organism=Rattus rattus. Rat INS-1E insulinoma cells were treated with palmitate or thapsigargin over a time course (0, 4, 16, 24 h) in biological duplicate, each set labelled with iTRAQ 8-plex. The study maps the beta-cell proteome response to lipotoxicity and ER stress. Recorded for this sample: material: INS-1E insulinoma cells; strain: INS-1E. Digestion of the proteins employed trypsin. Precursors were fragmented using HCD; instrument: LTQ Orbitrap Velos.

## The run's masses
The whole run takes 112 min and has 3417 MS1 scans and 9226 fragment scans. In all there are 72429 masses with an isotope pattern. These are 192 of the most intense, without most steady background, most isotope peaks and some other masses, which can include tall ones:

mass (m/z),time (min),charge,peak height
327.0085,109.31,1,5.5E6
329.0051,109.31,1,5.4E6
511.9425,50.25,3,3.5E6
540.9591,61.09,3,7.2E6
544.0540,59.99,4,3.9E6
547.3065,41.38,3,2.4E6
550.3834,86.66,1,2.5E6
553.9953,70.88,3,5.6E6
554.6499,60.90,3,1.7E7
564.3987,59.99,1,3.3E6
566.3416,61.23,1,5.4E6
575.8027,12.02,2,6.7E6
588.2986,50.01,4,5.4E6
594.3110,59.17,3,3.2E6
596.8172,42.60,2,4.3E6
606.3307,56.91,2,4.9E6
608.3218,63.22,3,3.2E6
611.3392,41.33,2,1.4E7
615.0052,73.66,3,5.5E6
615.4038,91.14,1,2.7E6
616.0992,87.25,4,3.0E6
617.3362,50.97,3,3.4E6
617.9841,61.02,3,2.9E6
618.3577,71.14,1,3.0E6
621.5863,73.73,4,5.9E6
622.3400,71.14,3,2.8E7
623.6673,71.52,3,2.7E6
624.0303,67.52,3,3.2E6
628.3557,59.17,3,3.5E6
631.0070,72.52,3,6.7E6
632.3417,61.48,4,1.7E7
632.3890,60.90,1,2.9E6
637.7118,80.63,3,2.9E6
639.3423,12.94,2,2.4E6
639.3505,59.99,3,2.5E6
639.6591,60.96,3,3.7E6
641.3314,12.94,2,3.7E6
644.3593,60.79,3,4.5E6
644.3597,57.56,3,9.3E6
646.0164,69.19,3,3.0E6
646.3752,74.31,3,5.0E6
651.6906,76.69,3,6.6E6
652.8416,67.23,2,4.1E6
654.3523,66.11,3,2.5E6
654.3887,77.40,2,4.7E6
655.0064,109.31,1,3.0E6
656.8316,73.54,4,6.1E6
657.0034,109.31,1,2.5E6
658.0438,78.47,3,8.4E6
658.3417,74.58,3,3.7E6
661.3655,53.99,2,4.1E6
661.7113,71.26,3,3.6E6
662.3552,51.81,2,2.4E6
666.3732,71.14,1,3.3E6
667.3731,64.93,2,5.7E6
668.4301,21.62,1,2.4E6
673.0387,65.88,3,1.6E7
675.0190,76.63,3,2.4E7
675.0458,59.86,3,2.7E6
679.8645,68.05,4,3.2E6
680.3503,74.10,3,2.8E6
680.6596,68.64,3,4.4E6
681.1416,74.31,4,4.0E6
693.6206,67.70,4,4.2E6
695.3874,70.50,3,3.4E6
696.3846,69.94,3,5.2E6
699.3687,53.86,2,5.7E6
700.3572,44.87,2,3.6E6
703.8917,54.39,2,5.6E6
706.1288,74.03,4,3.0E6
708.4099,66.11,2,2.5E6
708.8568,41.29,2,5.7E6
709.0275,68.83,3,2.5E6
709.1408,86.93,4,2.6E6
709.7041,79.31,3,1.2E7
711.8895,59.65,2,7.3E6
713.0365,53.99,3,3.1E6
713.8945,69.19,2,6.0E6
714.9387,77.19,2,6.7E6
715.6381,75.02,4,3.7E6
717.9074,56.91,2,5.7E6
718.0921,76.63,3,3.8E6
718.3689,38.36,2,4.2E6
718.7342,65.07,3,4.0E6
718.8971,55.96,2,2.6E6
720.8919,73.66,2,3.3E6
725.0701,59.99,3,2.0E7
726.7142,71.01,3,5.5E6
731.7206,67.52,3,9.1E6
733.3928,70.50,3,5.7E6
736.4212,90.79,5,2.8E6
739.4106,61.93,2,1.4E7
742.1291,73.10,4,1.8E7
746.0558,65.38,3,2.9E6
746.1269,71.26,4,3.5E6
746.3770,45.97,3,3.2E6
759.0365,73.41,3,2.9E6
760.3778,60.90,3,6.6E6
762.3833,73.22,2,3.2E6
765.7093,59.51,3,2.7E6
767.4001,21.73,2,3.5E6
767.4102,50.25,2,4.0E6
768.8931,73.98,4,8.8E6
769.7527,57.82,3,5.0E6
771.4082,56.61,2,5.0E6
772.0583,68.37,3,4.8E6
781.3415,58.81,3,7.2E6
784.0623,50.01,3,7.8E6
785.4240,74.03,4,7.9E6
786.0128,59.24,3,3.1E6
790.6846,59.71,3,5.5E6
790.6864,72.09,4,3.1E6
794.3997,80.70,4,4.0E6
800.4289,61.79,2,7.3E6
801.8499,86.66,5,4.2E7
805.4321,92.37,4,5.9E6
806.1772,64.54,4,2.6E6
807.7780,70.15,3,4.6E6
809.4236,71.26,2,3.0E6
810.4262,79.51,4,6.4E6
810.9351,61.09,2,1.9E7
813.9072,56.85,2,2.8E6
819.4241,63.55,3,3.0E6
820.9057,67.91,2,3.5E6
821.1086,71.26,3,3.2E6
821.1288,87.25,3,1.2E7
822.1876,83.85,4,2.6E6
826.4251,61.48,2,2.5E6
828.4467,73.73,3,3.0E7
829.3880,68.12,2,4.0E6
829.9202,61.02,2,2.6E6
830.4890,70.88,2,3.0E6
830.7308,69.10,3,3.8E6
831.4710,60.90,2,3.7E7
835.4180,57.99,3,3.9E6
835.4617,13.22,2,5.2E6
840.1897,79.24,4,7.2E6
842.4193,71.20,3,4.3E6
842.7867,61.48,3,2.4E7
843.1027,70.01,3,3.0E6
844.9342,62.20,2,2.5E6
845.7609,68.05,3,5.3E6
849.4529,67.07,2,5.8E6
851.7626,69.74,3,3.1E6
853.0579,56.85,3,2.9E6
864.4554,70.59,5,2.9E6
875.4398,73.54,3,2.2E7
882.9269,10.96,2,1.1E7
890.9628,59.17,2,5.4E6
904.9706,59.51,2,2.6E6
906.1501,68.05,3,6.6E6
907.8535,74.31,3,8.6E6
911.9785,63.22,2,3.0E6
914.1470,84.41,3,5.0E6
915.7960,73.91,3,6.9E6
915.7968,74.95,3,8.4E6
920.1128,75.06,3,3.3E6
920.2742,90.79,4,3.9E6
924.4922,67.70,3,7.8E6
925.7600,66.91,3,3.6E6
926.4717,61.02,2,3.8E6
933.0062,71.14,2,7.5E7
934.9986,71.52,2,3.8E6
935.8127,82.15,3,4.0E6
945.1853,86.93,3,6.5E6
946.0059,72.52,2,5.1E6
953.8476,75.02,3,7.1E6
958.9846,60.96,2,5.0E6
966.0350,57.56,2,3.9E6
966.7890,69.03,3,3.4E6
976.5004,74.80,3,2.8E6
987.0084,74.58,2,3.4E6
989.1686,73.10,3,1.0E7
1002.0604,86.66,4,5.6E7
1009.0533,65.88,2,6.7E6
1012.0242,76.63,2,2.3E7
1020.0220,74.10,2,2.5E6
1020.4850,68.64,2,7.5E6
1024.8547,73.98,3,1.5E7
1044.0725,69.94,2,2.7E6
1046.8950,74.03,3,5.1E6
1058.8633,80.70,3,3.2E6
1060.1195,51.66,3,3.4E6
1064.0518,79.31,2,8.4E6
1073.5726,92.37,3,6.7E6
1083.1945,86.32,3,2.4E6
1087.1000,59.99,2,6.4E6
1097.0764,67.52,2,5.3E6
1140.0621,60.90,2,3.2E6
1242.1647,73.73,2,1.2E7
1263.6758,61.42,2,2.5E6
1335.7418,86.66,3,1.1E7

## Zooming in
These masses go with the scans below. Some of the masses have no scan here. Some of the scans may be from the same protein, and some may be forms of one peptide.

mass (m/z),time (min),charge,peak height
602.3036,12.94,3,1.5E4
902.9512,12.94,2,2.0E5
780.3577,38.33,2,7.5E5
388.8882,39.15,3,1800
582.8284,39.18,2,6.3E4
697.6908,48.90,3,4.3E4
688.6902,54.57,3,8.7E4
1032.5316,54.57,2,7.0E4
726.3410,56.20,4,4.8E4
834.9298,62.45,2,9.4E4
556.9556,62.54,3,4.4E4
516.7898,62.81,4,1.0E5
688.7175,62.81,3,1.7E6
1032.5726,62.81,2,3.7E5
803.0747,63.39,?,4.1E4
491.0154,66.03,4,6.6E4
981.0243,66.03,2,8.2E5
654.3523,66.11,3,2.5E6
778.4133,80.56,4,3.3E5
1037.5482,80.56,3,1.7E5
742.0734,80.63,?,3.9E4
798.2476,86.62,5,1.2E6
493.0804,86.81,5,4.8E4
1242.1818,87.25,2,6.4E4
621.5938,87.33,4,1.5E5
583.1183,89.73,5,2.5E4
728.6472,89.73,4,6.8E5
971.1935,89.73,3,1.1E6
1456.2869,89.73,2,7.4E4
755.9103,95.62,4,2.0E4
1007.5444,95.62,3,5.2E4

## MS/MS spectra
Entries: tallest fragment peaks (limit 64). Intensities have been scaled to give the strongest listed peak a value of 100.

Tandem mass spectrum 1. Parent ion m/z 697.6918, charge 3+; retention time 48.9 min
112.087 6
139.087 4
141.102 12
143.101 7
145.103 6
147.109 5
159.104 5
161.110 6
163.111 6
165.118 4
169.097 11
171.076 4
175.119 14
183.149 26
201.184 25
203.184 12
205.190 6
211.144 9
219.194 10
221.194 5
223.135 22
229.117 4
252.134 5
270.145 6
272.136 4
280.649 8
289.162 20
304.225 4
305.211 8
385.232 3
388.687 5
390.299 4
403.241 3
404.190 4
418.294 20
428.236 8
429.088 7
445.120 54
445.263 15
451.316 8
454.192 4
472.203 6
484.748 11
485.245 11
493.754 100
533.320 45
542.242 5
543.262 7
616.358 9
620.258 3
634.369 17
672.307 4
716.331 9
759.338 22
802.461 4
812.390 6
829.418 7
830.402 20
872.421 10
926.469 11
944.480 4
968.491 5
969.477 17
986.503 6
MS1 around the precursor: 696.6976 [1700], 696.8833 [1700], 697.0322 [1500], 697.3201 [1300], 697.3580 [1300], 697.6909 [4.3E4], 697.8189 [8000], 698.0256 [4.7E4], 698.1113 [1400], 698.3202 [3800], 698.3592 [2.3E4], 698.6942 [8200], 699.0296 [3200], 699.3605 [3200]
Top candidate: [iTRAQ8plex]-LDTPATSDPLSEDRGGR 99%
Peak assignments: 175.119 -> y(1), 289.162 -> y(3), 445.263 -> y(4), 223.135 -> y(4)^2, 280.649 -> y(5)^2, 388.687 -> y(7)^2, 986.503 -> y(9), 493.754 -> y(9)^2, 418.294 -> b(1), 533.320 -> b(2), 634.369 -> b(3), 802.461 -> b(5), 272.136 -> y(3)-NH3, 428.236 -> y(4)-NH3, 543.262 -> y(5)-NH3, 672.307 -> y(6)-NH3, 759.338 -> y(7)-NH3, 872.421 -> y(8)-NH3, 968.491 -> y(9)-H2O, 969.477 -> y(9)-NH3, 484.748 -> y(9)-H2O^2, 485.245 -> y(9)-NH3^2, 616.358 -> b(3)-H2O, 390.299 -> a(1), 141.102 -> internal PA-CO, 169.097 -> internal PA, 183.149 -> internal PL-CO, 211.144 -> internal PL, 252.134 -> internal TPA-H2O, 270.145 -> internal TPA, 472.203 -> internal PATSD, 542.242 -> internal PLSED, 112.087 -> imm(R-NH3), 305.211 -> tag ion

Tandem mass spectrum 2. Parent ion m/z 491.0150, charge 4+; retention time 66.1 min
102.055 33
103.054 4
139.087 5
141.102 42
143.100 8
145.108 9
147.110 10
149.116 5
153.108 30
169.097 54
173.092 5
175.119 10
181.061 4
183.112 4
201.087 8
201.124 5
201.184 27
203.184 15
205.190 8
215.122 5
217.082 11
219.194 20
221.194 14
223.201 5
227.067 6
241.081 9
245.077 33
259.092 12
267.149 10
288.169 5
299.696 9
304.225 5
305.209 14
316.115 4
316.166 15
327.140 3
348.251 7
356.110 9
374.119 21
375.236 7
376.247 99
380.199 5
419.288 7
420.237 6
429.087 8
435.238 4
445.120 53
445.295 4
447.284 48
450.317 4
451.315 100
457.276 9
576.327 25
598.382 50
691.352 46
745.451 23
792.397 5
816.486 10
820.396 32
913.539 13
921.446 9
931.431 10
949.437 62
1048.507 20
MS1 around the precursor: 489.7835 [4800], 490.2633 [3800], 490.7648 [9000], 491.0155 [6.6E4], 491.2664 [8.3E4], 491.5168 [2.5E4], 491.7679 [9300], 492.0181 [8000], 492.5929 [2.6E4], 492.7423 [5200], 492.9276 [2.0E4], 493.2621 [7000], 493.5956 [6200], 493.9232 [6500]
Top candidate: [iTRAQ8plex]-AAEDEEVPAFFK[iTRAQ8plex] 99%
Peak assignments: 451.315 -> y(1), 598.382 -> y(2), 299.696 -> y(2)^2, 745.451 -> y(3), 816.486 -> y(4), 913.539 -> y(5), 457.276 -> y(5)^2, 376.247 -> b(1), 447.284 -> b(2), 576.327 -> b(3), 691.352 -> b(4), 820.396 -> b(5), 949.437 -> b(6), 1048.507 -> b(7), 931.431 -> b(6)-H2O, 348.251 -> a(1), 419.288 -> a(2), 792.397 -> a(5), 921.446 -> a(6), 141.102 -> internal PA-CO, 169.097 -> internal PA, 173.092 -> internal AE-CO, 201.087 -> internal AE, 217.082 -> internal ED-CO, 227.067 -> internal ED-H2O, 241.081 -> internal EE-H2O, 245.077 -> internal ED, 259.092 -> internal EE, 316.115 -> internal AED, 316.166 -> internal PAF, 356.110 -> internal EDE-H2O, 374.119 -> internal EDE, 102.055 -> imm(E), 305.209 -> tag ion

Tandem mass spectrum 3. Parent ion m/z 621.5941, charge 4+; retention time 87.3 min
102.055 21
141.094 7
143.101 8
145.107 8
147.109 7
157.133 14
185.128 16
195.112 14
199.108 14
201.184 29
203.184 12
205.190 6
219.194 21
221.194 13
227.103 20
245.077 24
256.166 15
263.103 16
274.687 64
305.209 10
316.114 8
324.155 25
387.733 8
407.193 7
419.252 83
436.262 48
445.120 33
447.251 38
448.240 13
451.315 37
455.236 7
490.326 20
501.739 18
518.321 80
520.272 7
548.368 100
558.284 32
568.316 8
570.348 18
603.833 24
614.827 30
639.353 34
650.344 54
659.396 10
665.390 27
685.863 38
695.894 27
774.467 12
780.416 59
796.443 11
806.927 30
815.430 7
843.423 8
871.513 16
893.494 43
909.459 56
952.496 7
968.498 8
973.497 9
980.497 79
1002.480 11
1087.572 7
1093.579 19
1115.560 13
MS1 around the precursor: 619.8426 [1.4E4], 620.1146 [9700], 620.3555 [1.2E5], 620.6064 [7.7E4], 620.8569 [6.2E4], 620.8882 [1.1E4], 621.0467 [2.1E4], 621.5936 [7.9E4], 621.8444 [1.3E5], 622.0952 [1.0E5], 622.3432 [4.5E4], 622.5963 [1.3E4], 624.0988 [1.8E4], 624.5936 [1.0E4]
Top candidate: [iTRAQ8plex]-NVFDEAILAALEPPEPK[iTRAQ8plex] + a sodium ion in place of a proton (+21.982 Da) (site open) 90%
Peak assignments: 451.315 -> y(1), 548.368 -> y(2), 274.687 -> y(2)^2, 774.467 -> y(4), 387.733 -> y(4)^2, 871.513 -> y(5), 436.262 -> y(5)^2, 568.316 -> y(7)^2, 603.833 -> y(8)^2, 639.353 -> y(9)^2, 695.894 -> y(10)^2, 419.252 -> b(1), 518.321 -> b(2), 665.390 -> b(3), 780.416 -> b(4), 909.459 -> b(5), 980.497 -> b(6), 1093.579 -> b(7), 659.396 -> y(3)-H2O, 490.326 -> a(2), 952.496 -> a(6), 157.133 -> internal AI-CO, 185.128 -> internal AI, 195.112 -> internal PP, 199.108 -> internal PE-CO, 227.103 -> internal PE, 245.077 -> internal DE, 256.166 -> internal LAA, 263.103 -> internal FD, 316.114 -> internal DEA, 324.155 -> internal PPE, 407.193 -> internal AALE[Cation:Na], 102.055 -> imm(E), 305.209 -> tag ion

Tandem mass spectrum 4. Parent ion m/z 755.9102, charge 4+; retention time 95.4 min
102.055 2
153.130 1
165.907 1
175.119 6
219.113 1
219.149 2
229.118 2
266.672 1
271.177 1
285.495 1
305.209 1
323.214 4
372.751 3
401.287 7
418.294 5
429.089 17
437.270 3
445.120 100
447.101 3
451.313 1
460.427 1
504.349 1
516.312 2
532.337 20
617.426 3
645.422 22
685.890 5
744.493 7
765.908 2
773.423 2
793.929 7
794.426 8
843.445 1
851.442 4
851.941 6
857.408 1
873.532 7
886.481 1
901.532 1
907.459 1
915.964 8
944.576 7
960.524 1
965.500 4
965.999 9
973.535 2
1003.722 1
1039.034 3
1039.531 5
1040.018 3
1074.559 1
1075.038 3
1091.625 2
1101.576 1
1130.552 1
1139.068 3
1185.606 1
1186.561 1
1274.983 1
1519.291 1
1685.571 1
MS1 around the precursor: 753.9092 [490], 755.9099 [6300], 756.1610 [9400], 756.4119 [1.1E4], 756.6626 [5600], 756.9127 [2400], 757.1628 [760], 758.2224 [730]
Top candidate: [iTRAQ8plex]-LNLVEAFVEDSELRQSLQEDLLR 99%
Peak assignments: 175.119 -> y(1), 401.287 -> y(3), 516.312 -> y(4), 773.423 -> y(6), 886.481 -> y(7), 973.535 -> y(8), 1101.576 -> y(9), 685.890 -> y(11)^2, 793.929 -> y(13)^2, 851.442 -> y(14)^2, 915.964 -> y(15)^2, 965.500 -> y(16)^2, 1039.034 -> y(17)^2, 1074.559 -> y(18)^2, 1139.068 -> y(19)^2, 418.294 -> b(1), 532.337 -> b(2), 645.422 -> b(3), 744.493 -> b(4), 873.532 -> b(5), 944.576 -> b(6), 1091.625 -> b(7), 960.524 -> b(14)^2, 271.177 -> y(2)-NH3, 907.459 -> y(15)-NH3^2, 1130.552 -> y(19)-NH3^2, 504.349 -> a(2), 617.426 -> a(3), 219.113 -> internal AF, 229.118 -> internal VE, 102.055 -> imm(E), 305.209 -> tag ion, 794.426 -> y(13)^2+i, 851.941 -> y(14)^2+i, 965.999 -> y(16)^2+i, 1039.531 -> y(17)^2+i, 1040.018 -> y(17)^2+2i

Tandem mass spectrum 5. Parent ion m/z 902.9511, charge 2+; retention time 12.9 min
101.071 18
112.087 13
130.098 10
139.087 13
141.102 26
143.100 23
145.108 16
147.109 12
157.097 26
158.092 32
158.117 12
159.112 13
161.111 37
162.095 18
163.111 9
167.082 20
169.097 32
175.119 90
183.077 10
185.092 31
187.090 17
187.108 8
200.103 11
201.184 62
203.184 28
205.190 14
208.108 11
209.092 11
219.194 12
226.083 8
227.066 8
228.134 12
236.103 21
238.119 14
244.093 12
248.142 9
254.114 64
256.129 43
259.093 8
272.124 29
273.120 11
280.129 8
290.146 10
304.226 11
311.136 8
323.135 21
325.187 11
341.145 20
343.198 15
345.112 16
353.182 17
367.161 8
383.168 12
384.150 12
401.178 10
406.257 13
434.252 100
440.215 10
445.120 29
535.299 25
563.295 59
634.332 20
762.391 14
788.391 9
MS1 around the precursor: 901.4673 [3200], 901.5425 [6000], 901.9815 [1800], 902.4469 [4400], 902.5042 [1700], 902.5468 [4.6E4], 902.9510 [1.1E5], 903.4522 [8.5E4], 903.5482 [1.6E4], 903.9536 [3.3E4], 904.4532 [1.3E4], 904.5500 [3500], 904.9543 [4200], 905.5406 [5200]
Top candidate: [iTRAQ8plex]-EEAQPASPSSVQDR 99%
Peak assignments: 175.119 -> y(1), 290.146 -> y(2), 788.391 -> y(7), 434.252 -> b(1), 563.295 -> b(2), 634.332 -> b(3), 762.391 -> b(4), 158.092 -> y(1)-NH3, 273.120 -> y(2)-NH3, 401.178 -> y(3)-NH3, 406.257 -> a(1), 535.299 -> a(2), 238.119 -> internal PAS-H2O, 254.114 -> internal SPS-H2O, 256.129 -> internal PAS, 272.124 -> internal SPS, 353.182 -> internal PASP, 440.215 -> internal PASPS, 101.071 -> imm(Q), 112.087 -> imm(R-NH3)

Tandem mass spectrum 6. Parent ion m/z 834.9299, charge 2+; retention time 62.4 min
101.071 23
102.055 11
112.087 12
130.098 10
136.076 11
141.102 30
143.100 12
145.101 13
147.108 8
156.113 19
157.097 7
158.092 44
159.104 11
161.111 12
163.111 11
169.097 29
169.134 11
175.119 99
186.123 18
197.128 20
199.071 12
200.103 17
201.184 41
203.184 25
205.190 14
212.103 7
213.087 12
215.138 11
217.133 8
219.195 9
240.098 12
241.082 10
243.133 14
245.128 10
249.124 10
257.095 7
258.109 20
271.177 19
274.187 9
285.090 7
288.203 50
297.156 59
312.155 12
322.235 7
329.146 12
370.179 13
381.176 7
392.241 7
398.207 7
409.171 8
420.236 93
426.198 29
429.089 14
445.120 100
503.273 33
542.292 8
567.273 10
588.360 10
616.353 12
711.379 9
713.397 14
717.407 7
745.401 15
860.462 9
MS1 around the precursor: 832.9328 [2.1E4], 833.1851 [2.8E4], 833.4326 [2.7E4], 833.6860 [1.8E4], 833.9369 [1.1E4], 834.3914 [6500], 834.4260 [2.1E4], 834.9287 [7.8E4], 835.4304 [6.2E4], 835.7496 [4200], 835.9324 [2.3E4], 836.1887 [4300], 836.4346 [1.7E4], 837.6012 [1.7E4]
Top candidate: [iTRAQ8plex]-DM[Oxidation]LEFPAQELR 99%
Peak assignments: 175.119 -> y(1), 288.203 -> y(2), 616.353 -> y(5), 713.397 -> y(6), 860.462 -> y(7), 420.236 -> b(1), 567.273 -> b(2), 158.092 -> y(1)-NH3, 271.177 -> y(2)-NH3, 503.273 -> b(2)-CH4SO, 745.401 -> b(4)-CH4SO, 392.241 -> a(1), 297.156 -> internal PAQ, 329.146 -> internal AQE, 426.198 -> internal PAQE, 101.071 -> imm(Q), 102.055 -> imm(E), 112.087 -> imm(R-NH3)

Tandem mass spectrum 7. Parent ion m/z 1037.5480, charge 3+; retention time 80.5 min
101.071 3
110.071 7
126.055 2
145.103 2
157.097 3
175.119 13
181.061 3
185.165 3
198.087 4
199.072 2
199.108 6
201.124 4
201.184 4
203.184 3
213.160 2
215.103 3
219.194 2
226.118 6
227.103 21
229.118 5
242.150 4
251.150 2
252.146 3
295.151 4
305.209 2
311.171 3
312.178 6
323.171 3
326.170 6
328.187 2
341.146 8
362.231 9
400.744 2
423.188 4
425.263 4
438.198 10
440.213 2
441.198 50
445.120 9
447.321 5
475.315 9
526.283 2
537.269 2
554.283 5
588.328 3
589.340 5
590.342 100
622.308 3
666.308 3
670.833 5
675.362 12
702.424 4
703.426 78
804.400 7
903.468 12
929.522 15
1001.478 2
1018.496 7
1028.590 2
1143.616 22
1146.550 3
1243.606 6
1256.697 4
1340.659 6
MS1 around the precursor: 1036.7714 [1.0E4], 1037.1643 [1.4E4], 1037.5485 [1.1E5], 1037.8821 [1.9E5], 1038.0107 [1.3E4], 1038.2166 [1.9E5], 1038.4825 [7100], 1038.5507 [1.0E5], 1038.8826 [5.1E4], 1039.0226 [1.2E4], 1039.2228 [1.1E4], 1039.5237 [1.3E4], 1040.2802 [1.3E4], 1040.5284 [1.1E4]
Top candidate: [iTRAQ8plex]-GLDIPEVDLVIQSSPPQDVESYIHR 99%
Peak assignments: 175.119 -> y(1), 312.178 -> y(2), 425.263 -> y(3), 588.328 -> y(4), 675.362 -> y(5), 804.400 -> y(6), 903.468 -> y(7), 1018.496 -> y(8), 1146.550 -> y(9), 1243.606 -> y(10), 622.308 -> y(10)^2, 1340.659 -> y(11), 670.833 -> y(11)^2, 362.231 -> b(1), 475.315 -> b(2), 590.342 -> b(3), 703.426 -> b(4), 929.522 -> b(6), 1028.590 -> b(7), 1143.616 -> b(8), 1256.697 -> b(9), 295.151 -> y(2)-NH3, 1001.478 -> y(8)-NH3, 447.321 -> a(2), 185.165 -> internal LV-CO, 199.108 -> internal PE-CO, 201.124 -> internal LD-CO, 213.160 -> internal LV, 215.103 -> internal VD, 226.118 -> internal PQ, 227.103 -> internal PE, 229.118 -> internal LD, 242.150 -> internal IQ, 251.150 -> internal IH, 323.171 -> internal PPQ, 326.170 -> internal DIP, 328.187 -> internal VDL, 341.146 -> internal PQD, 438.198 -> internal PPQD, 440.213 -> internal PQDV, 441.198 -> internal PEVD, 537.269 -> internal PPQDV, 554.283 -> internal PEVDL, 666.308 -> internal PPQDVE, 101.071 -> imm(Q), 110.071 -> imm(H), 305.209 -> tag ion

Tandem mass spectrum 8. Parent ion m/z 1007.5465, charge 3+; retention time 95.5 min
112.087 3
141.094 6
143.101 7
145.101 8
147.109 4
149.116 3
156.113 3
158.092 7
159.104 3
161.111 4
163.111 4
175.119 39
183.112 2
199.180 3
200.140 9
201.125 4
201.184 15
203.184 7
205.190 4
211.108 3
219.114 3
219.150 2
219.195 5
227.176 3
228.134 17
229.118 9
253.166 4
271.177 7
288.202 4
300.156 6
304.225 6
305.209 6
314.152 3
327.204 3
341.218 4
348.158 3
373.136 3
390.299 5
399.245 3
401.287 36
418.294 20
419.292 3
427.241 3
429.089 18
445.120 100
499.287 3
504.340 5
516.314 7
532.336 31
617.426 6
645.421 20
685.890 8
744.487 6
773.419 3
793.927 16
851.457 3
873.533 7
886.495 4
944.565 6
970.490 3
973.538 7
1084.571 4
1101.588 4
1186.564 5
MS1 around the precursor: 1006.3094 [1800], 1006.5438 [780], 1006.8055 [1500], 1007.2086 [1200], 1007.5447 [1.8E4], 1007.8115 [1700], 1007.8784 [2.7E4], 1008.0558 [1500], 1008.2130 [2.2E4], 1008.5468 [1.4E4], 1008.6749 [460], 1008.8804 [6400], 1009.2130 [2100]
Same neutral mass as scan 4, at another charge and at about the same time. Shared peaks include scan 4's y(3), y(4), y(6), y(7), y(8), y(9), y(11)^2 and y(13)^2.
Top candidate: [iTRAQ8plex]-LNLVEAFVEDSELRQSLQEDLLR 99%
Peak assignments: 175.119 -> y(1), 288.202 -> y(2), 401.287 -> y(3), 516.314 -> y(4), 773.419 -> y(6), 886.495 -> y(7), 973.538 -> y(8), 1101.588 -> y(9), 685.890 -> y(11)^2, 793.927 -> y(13)^2, 418.294 -> b(1), 532.336 -> b(2), 645.421 -> b(3), 744.487 -> b(4), 873.533 -> b(5), 944.565 -> b(6), 158.092 -> y(1)-NH3, 271.177 -> y(2)-NH3, 499.287 -> y(4)-NH3, 1084.571 -> y(9)-NH3, 390.299 -> a(1), 504.340 -> a(2), 617.426 -> a(3), 183.112 -> internal SL-H2O, 199.180 -> internal LL-CO, 200.140 -> internal NL-CO, 201.125 -> internal SL, 211.108 -> internal VE-H2O, 219.114 -> internal AF, 227.176 -> internal LL, 228.134 -> internal NL, 229.118 -> internal VE, 300.156 -> internal VEA, 327.204 -> internal NLV, 348.158 -> internal EAF, 373.136 -> internal QED, 112.087 -> imm(R-NH3), 305.209 -> tag ion, 419.292 -> b(1)+i

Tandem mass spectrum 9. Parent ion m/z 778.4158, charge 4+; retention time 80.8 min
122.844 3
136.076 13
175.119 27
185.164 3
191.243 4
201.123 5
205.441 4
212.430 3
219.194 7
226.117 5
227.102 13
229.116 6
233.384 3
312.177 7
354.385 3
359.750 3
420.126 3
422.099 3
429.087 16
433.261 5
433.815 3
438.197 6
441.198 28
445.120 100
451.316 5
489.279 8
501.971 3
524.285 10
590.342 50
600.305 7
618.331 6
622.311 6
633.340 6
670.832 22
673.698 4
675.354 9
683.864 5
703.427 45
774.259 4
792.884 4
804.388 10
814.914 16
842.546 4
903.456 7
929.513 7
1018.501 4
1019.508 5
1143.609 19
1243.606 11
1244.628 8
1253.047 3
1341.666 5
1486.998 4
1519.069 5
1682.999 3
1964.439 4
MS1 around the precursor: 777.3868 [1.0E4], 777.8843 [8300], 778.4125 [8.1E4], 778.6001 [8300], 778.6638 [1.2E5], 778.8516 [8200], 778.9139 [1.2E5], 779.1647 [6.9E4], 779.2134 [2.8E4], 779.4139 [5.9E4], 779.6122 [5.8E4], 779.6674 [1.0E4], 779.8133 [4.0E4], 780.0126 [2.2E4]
Same neutral mass as scan 7, at another charge and at about the same time. Shared peaks include scan 7's y(2), y(5), y(6), y(7), y(8), y(10), y(10)^2 and y(11)^2.
Top candidate: [iTRAQ8plex]-GLDIPEVDLVIQSSPPQDVESYIHR 99%
Peak assignments: 175.119 -> y(1), 312.177 -> y(2), 675.354 -> y(5), 804.388 -> y(6), 903.456 -> y(7), 1018.501 -> y(8), 1243.606 -> y(10), 622.311 -> y(10)^2, 670.832 -> y(11)^2, 590.342 -> b(3), 703.427 -> b(4), 929.513 -> b(6), 1143.609 -> b(8), 201.123 -> internal LD-CO, 226.117 -> internal PQ, 227.102 -> internal PE, 229.116 -> internal LD, 438.197 -> internal PPQD, 441.198 -> internal PEVD, 136.076 -> imm(Y), 1244.628 -> y(10)+i

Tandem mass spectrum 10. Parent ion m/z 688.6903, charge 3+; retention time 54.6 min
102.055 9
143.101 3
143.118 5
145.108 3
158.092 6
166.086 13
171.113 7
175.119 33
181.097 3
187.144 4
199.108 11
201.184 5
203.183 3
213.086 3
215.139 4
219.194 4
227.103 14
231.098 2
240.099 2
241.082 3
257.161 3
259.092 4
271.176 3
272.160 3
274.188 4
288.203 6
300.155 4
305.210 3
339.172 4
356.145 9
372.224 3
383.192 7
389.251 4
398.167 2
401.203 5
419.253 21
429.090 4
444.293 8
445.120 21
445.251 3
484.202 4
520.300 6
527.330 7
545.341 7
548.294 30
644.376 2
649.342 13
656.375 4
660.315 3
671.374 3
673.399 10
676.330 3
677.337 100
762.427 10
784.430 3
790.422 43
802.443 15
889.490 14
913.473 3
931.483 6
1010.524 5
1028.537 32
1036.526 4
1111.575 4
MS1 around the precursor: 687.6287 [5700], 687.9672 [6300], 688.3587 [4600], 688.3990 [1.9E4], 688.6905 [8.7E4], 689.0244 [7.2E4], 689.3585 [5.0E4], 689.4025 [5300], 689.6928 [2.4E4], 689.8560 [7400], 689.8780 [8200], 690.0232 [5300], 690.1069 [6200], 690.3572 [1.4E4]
Top candidate: [iTRAQ8plex]-NEEIVM[Oxidation]PEEQTGLVR 99%
Peak assignments: 175.119 -> y(1), 274.188 -> y(2), 444.293 -> y(4), 545.341 -> y(5), 673.399 -> y(6), 802.443 -> y(7), 931.483 -> y(8), 1028.537 -> y(9), 419.253 -> b(1), 548.294 -> b(2), 677.337 -> b(3), 790.422 -> b(4), 889.490 -> b(5), 1036.526 -> b(6), 158.092 -> y(1)-NH3, 257.161 -> y(2)-NH3, 527.330 -> y(5)-H2O, 656.375 -> y(6)-NH3, 784.430 -> y(7)-H2O, 913.473 -> y(8)-H2O, 1010.524 -> y(9)-H2O, 1111.575 -> y(10)-CH4SO, 660.315 -> b(3)-NH3, 520.300 -> a(2), 649.342 -> a(3), 762.427 -> a(4), 143.118 -> internal GL-CO, 171.113 -> internal GL, 199.108 -> internal PE-CO, 227.103 -> internal PE, 231.098 -> internal EE-CO, 241.082 -> internal EE-H2O, 259.092 -> internal EE, 272.160 -> internal TGL, 356.145 -> internal PEE, 484.202 -> internal PEEQ, 102.055 -> imm(E), 305.210 -> tag ion

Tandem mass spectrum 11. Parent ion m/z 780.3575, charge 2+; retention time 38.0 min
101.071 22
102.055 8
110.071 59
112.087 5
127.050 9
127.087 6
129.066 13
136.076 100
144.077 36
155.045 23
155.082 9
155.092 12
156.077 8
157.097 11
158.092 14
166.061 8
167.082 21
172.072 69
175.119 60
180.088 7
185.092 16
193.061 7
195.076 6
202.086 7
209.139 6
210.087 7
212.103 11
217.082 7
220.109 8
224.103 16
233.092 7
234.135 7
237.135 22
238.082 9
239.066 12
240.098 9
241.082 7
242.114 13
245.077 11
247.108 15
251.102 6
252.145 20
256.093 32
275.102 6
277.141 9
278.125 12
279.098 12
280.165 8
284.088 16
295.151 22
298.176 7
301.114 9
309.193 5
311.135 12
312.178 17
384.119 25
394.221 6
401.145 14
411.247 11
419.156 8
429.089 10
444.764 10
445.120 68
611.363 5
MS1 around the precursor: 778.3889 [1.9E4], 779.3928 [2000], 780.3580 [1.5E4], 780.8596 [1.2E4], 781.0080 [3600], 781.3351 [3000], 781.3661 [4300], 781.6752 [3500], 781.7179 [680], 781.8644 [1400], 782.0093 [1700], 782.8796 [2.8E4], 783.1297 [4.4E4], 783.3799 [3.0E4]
Top candidate: no peptide assigned

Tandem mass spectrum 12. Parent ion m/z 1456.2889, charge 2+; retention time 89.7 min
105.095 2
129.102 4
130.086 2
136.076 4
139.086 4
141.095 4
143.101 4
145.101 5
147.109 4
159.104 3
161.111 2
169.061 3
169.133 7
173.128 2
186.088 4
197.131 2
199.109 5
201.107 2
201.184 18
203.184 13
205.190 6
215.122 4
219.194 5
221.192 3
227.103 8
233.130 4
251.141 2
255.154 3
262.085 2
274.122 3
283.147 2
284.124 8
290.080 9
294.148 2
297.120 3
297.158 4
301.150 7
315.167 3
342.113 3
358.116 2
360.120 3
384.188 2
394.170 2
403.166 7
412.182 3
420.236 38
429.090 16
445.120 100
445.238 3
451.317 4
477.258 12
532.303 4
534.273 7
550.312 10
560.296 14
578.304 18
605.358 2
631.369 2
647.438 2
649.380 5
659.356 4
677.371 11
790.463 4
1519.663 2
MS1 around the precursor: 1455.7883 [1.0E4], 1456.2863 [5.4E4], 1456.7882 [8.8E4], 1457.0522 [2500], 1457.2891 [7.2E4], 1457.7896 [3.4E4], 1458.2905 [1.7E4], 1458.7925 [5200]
Top candidate: [iTRAQ8plex]-DGTVLC[Carbamidomethyl]ELINSLYPEGQAPVK[iTRAQ8plex] 90%
Peak assignments: 451.317 -> y(1), 647.438 -> y(3), 420.236 -> b(1), 477.258 -> b(2), 578.304 -> b(3), 677.371 -> b(4), 790.463 -> b(5), 560.296 -> b(3)-H2O, 659.356 -> b(4)-H2O, 550.312 -> a(3), 649.380 -> a(4), 284.124 -> internal PEG, 297.158 -> internal QAP, 315.167 -> internal INS, 403.166 -> internal LC[Carbamidomethyl]E, 412.182 -> internal PEGQ, 136.076 -> imm(Y)

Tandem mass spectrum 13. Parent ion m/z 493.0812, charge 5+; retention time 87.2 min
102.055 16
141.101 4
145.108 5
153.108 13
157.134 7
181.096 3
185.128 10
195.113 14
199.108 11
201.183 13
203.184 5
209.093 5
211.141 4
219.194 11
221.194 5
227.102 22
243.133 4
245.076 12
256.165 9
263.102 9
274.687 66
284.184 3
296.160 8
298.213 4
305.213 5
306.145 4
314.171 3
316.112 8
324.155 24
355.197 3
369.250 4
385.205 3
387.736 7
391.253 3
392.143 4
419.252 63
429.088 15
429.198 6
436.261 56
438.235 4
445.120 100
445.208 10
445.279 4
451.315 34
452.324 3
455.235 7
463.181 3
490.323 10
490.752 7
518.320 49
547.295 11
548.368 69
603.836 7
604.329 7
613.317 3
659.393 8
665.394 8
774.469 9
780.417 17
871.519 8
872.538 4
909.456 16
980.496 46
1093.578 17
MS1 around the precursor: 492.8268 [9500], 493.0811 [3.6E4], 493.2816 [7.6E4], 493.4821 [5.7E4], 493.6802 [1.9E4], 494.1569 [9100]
Compared with scan 3, the neutral mass is about 21.98 Da lighter. Shared peaks include scan 3's b(7), y(1), y(2), y(2)^2, y(4), y(4)^2, y(5) and y(5)^2.
Top candidate: [iTRAQ8plex]-NVFDEAILAALEPPEPK[iTRAQ8plex] 99%
Peak assignments: 451.315 -> y(1), 548.368 -> y(2), 274.687 -> y(2)^2, 774.469 -> y(4), 387.736 -> y(4)^2, 871.519 -> y(5), 436.261 -> y(5)^2, 419.252 -> b(1), 518.320 -> b(2), 665.394 -> b(3), 780.417 -> b(4), 909.456 -> b(5), 980.496 -> b(6), 1093.578 -> b(7), 659.393 -> y(3)-H2O, 391.253 -> a(1), 490.323 -> a(2), 157.134 -> internal AI-CO, 185.128 -> internal AI, 195.113 -> internal PP, 199.108 -> internal EP-CO, 209.093 -> internal EP-H2O, 227.102 -> internal EP, 243.133 -> internal LE, 245.076 -> internal DE, 256.165 -> internal LAA, 263.102 -> internal FD, 296.160 -> internal EAI-H2O, 298.213 -> internal AIL, 306.145 -> internal EPP-H2O, 314.171 -> internal EAI, 316.112 -> internal DEA, 324.155 -> internal EPP, 369.250 -> internal AILA, 385.205 -> internal AALE, 392.143 -> internal FDE, 429.198 -> internal DEAI, 463.181 -> internal FDEA, 102.055 -> imm(E), 305.213 -> tag ion, 452.324 -> y(1)+i

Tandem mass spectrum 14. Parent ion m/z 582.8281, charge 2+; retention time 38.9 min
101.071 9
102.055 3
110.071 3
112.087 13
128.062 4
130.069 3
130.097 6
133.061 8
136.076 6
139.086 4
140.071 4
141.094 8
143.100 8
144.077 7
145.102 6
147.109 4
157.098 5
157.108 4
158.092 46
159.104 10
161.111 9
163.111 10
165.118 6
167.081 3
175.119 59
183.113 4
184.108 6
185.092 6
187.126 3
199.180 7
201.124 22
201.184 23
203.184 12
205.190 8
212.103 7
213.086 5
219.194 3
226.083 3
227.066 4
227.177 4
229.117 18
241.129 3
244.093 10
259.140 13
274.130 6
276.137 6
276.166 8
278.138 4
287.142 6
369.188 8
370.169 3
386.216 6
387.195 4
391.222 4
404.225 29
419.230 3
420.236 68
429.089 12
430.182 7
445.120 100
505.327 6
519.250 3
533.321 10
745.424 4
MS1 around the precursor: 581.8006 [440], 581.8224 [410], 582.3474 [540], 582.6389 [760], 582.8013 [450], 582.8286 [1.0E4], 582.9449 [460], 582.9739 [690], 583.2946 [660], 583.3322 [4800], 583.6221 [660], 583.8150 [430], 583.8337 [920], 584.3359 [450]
Top candidate: [iTRAQ8plex]-DLLDQTR 99%
Peak assignments: 175.119 -> y(1), 276.166 -> y(2), 404.225 -> y(3), 519.250 -> y(4), 745.424 -> y(6), 420.236 -> b(1), 533.321 -> b(2), 157.108 -> y(1)-H2O, 158.092 -> y(1)-NH3, 259.140 -> y(2)-NH3, 386.216 -> y(3)-H2O, 387.195 -> y(3)-NH3, 505.327 -> a(2), 101.071 -> imm(Q), 112.087 -> imm(R-NH3)

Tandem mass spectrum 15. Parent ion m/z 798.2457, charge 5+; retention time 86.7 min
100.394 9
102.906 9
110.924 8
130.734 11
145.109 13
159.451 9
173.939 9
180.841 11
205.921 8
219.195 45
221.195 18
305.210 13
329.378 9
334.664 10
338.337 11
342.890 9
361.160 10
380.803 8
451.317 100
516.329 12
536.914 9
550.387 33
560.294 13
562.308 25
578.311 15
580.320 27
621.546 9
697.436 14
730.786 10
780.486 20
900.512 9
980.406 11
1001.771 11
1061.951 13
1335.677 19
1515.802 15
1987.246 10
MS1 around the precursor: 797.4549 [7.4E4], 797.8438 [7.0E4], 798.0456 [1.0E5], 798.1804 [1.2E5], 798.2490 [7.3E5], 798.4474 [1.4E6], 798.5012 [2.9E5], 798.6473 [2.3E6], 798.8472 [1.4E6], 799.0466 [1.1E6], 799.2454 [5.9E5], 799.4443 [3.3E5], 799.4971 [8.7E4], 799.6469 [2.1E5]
Top candidate: no confident match

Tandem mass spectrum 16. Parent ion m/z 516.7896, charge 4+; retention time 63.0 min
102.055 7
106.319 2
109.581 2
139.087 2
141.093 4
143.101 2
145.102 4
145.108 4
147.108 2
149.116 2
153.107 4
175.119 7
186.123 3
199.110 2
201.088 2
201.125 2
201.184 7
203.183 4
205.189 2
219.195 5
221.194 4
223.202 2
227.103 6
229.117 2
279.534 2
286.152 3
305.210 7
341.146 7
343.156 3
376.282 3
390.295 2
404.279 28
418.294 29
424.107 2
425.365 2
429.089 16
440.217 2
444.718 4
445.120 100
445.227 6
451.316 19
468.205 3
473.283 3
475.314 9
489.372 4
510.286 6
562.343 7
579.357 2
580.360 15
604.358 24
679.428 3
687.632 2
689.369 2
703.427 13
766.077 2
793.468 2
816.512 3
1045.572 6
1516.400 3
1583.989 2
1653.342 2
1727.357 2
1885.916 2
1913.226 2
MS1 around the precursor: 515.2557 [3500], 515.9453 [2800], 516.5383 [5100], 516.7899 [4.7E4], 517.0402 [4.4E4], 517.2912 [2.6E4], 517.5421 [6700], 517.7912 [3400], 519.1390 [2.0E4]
Top candidate: [iTRAQ8plex]-VAEVLNDPENVEK[iTRAQ8plex] 99%
Peak assignments: 451.316 -> y(1), 580.360 -> y(2), 679.428 -> y(3), 793.468 -> y(4), 510.286 -> y(6)^2, 404.279 -> b(1), 475.314 -> b(2), 604.358 -> b(3), 703.427 -> b(4), 816.512 -> b(5), 1045.572 -> b(7), 562.343 -> y(2)-H2O, 376.282 -> a(1), 341.146 -> internal PEN, 343.156 -> internal LND, 440.217 -> internal LNDP, 102.055 -> imm(E), 305.210 -> tag ion

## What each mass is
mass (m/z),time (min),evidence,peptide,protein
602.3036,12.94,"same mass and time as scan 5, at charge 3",[iTRAQ8plex]-EEAQPASPSSVQDR,Mia3
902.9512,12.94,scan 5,[iTRAQ8plex]-EEAQPASPSSVQDR,Mia3
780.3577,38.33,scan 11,unlabelled,-
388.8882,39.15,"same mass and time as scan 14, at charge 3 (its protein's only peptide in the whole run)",[iTRAQ8plex]-DLLDQTR,Trpc4 (rests on one peptide)
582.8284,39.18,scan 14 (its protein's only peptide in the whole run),[iTRAQ8plex]-DLLDQTR,Trpc4 (rests on one peptide)
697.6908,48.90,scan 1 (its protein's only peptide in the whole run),[iTRAQ8plex]-LDTPATSDPLSEDRGGR,"RCG21754, isoform CRA_b (A6J1V8) (rests on one peptide)"
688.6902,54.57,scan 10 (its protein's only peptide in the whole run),[iTRAQ8plex]-NEEIVM[Oxidation]PEEQTGLVR,Gbf1 (rests on one peptide)
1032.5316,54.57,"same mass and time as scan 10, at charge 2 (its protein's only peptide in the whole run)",[iTRAQ8plex]-NEEIVM[Oxidation]PEEQTGLVR,Gbf1 (rests on one peptide)
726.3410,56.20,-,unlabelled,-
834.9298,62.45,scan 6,[iTRAQ8plex]-DM[Oxidation]LEFPAQELR,Supt5h
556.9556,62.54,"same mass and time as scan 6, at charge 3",[iTRAQ8plex]-DM[Oxidation]LEFPAQELR,Supt5h
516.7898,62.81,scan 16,[iTRAQ8plex]-VAEVLNDPENVEK[iTRAQ8plex],Klc1
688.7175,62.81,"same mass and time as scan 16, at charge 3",[iTRAQ8plex]-VAEVLNDPENVEK[iTRAQ8plex],Klc1
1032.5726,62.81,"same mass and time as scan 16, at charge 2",[iTRAQ8plex]-VAEVLNDPENVEK[iTRAQ8plex],Klc1
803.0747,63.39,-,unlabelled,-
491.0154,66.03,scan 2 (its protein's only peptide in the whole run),[iTRAQ8plex]-AAEDEEVPAFFK[iTRAQ8plex],Dpysl2 (rests on one peptide)
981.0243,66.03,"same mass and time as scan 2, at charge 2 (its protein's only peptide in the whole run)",[iTRAQ8plex]-AAEDEEVPAFFK[iTRAQ8plex],Dpysl2 (rests on one peptide)
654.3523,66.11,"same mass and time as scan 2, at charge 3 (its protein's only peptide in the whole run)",[iTRAQ8plex]-AAEDEEVPAFFK[iTRAQ8plex],Dpysl2 (rests on one peptide)
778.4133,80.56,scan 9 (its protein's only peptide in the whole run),[iTRAQ8plex]-GLDIPEVDLVIQSSPPQDVESYIHR,Ddx50 (rests on one peptide)
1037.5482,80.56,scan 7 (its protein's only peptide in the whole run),[iTRAQ8plex]-GLDIPEVDLVIQSSPPQDVESYIHR,Ddx50 (rests on one peptide)
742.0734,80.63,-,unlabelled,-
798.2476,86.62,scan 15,unlabelled,-
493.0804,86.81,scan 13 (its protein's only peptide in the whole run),[iTRAQ8plex]-NVFDEAILAALEPPEPK[iTRAQ8plex],Cdc42 (rests on one peptide)
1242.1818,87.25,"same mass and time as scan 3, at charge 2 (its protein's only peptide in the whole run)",[iTRAQ8plex]-NVFDEAILAALEPPEPK[iTRAQ8plex] with a sodium ion in place of a proton (+21.982 Da) (unlocalised),Cdc42 (rests on one peptide)
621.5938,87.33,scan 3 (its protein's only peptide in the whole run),"[iTRAQ8plex]-NVFDEAILAALEPPEPK[iTRAQ8plex] and a sodium ion in place of a proton (+21.982 Da), position not fixed by the fragments",Cdc42 (rests on one peptide)
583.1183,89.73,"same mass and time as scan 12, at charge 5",[iTRAQ8plex]-DGTVLC[Carbamidomethyl]ELINSLYPEGQAPVK[iTRAQ8plex],Tagln2
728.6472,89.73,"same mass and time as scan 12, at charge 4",[iTRAQ8plex]-DGTVLC[Carbamidomethyl]ELINSLYPEGQAPVK[iTRAQ8plex],Tagln2
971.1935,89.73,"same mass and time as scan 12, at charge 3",[iTRAQ8plex]-DGTVLC[Carbamidomethyl]ELINSLYPEGQAPVK[iTRAQ8plex],Tagln2
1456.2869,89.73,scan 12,[iTRAQ8plex]-DGTVLC[Carbamidomethyl]ELINSLYPEGQAPVK[iTRAQ8plex],Tagln2
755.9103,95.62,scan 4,[iTRAQ8plex]-LNLVEAFVEDSELRQSLQEDLLR,Msh2
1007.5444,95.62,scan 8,[iTRAQ8plex]-LNLVEAFVEDSELRQSLQEDLLR,Msh2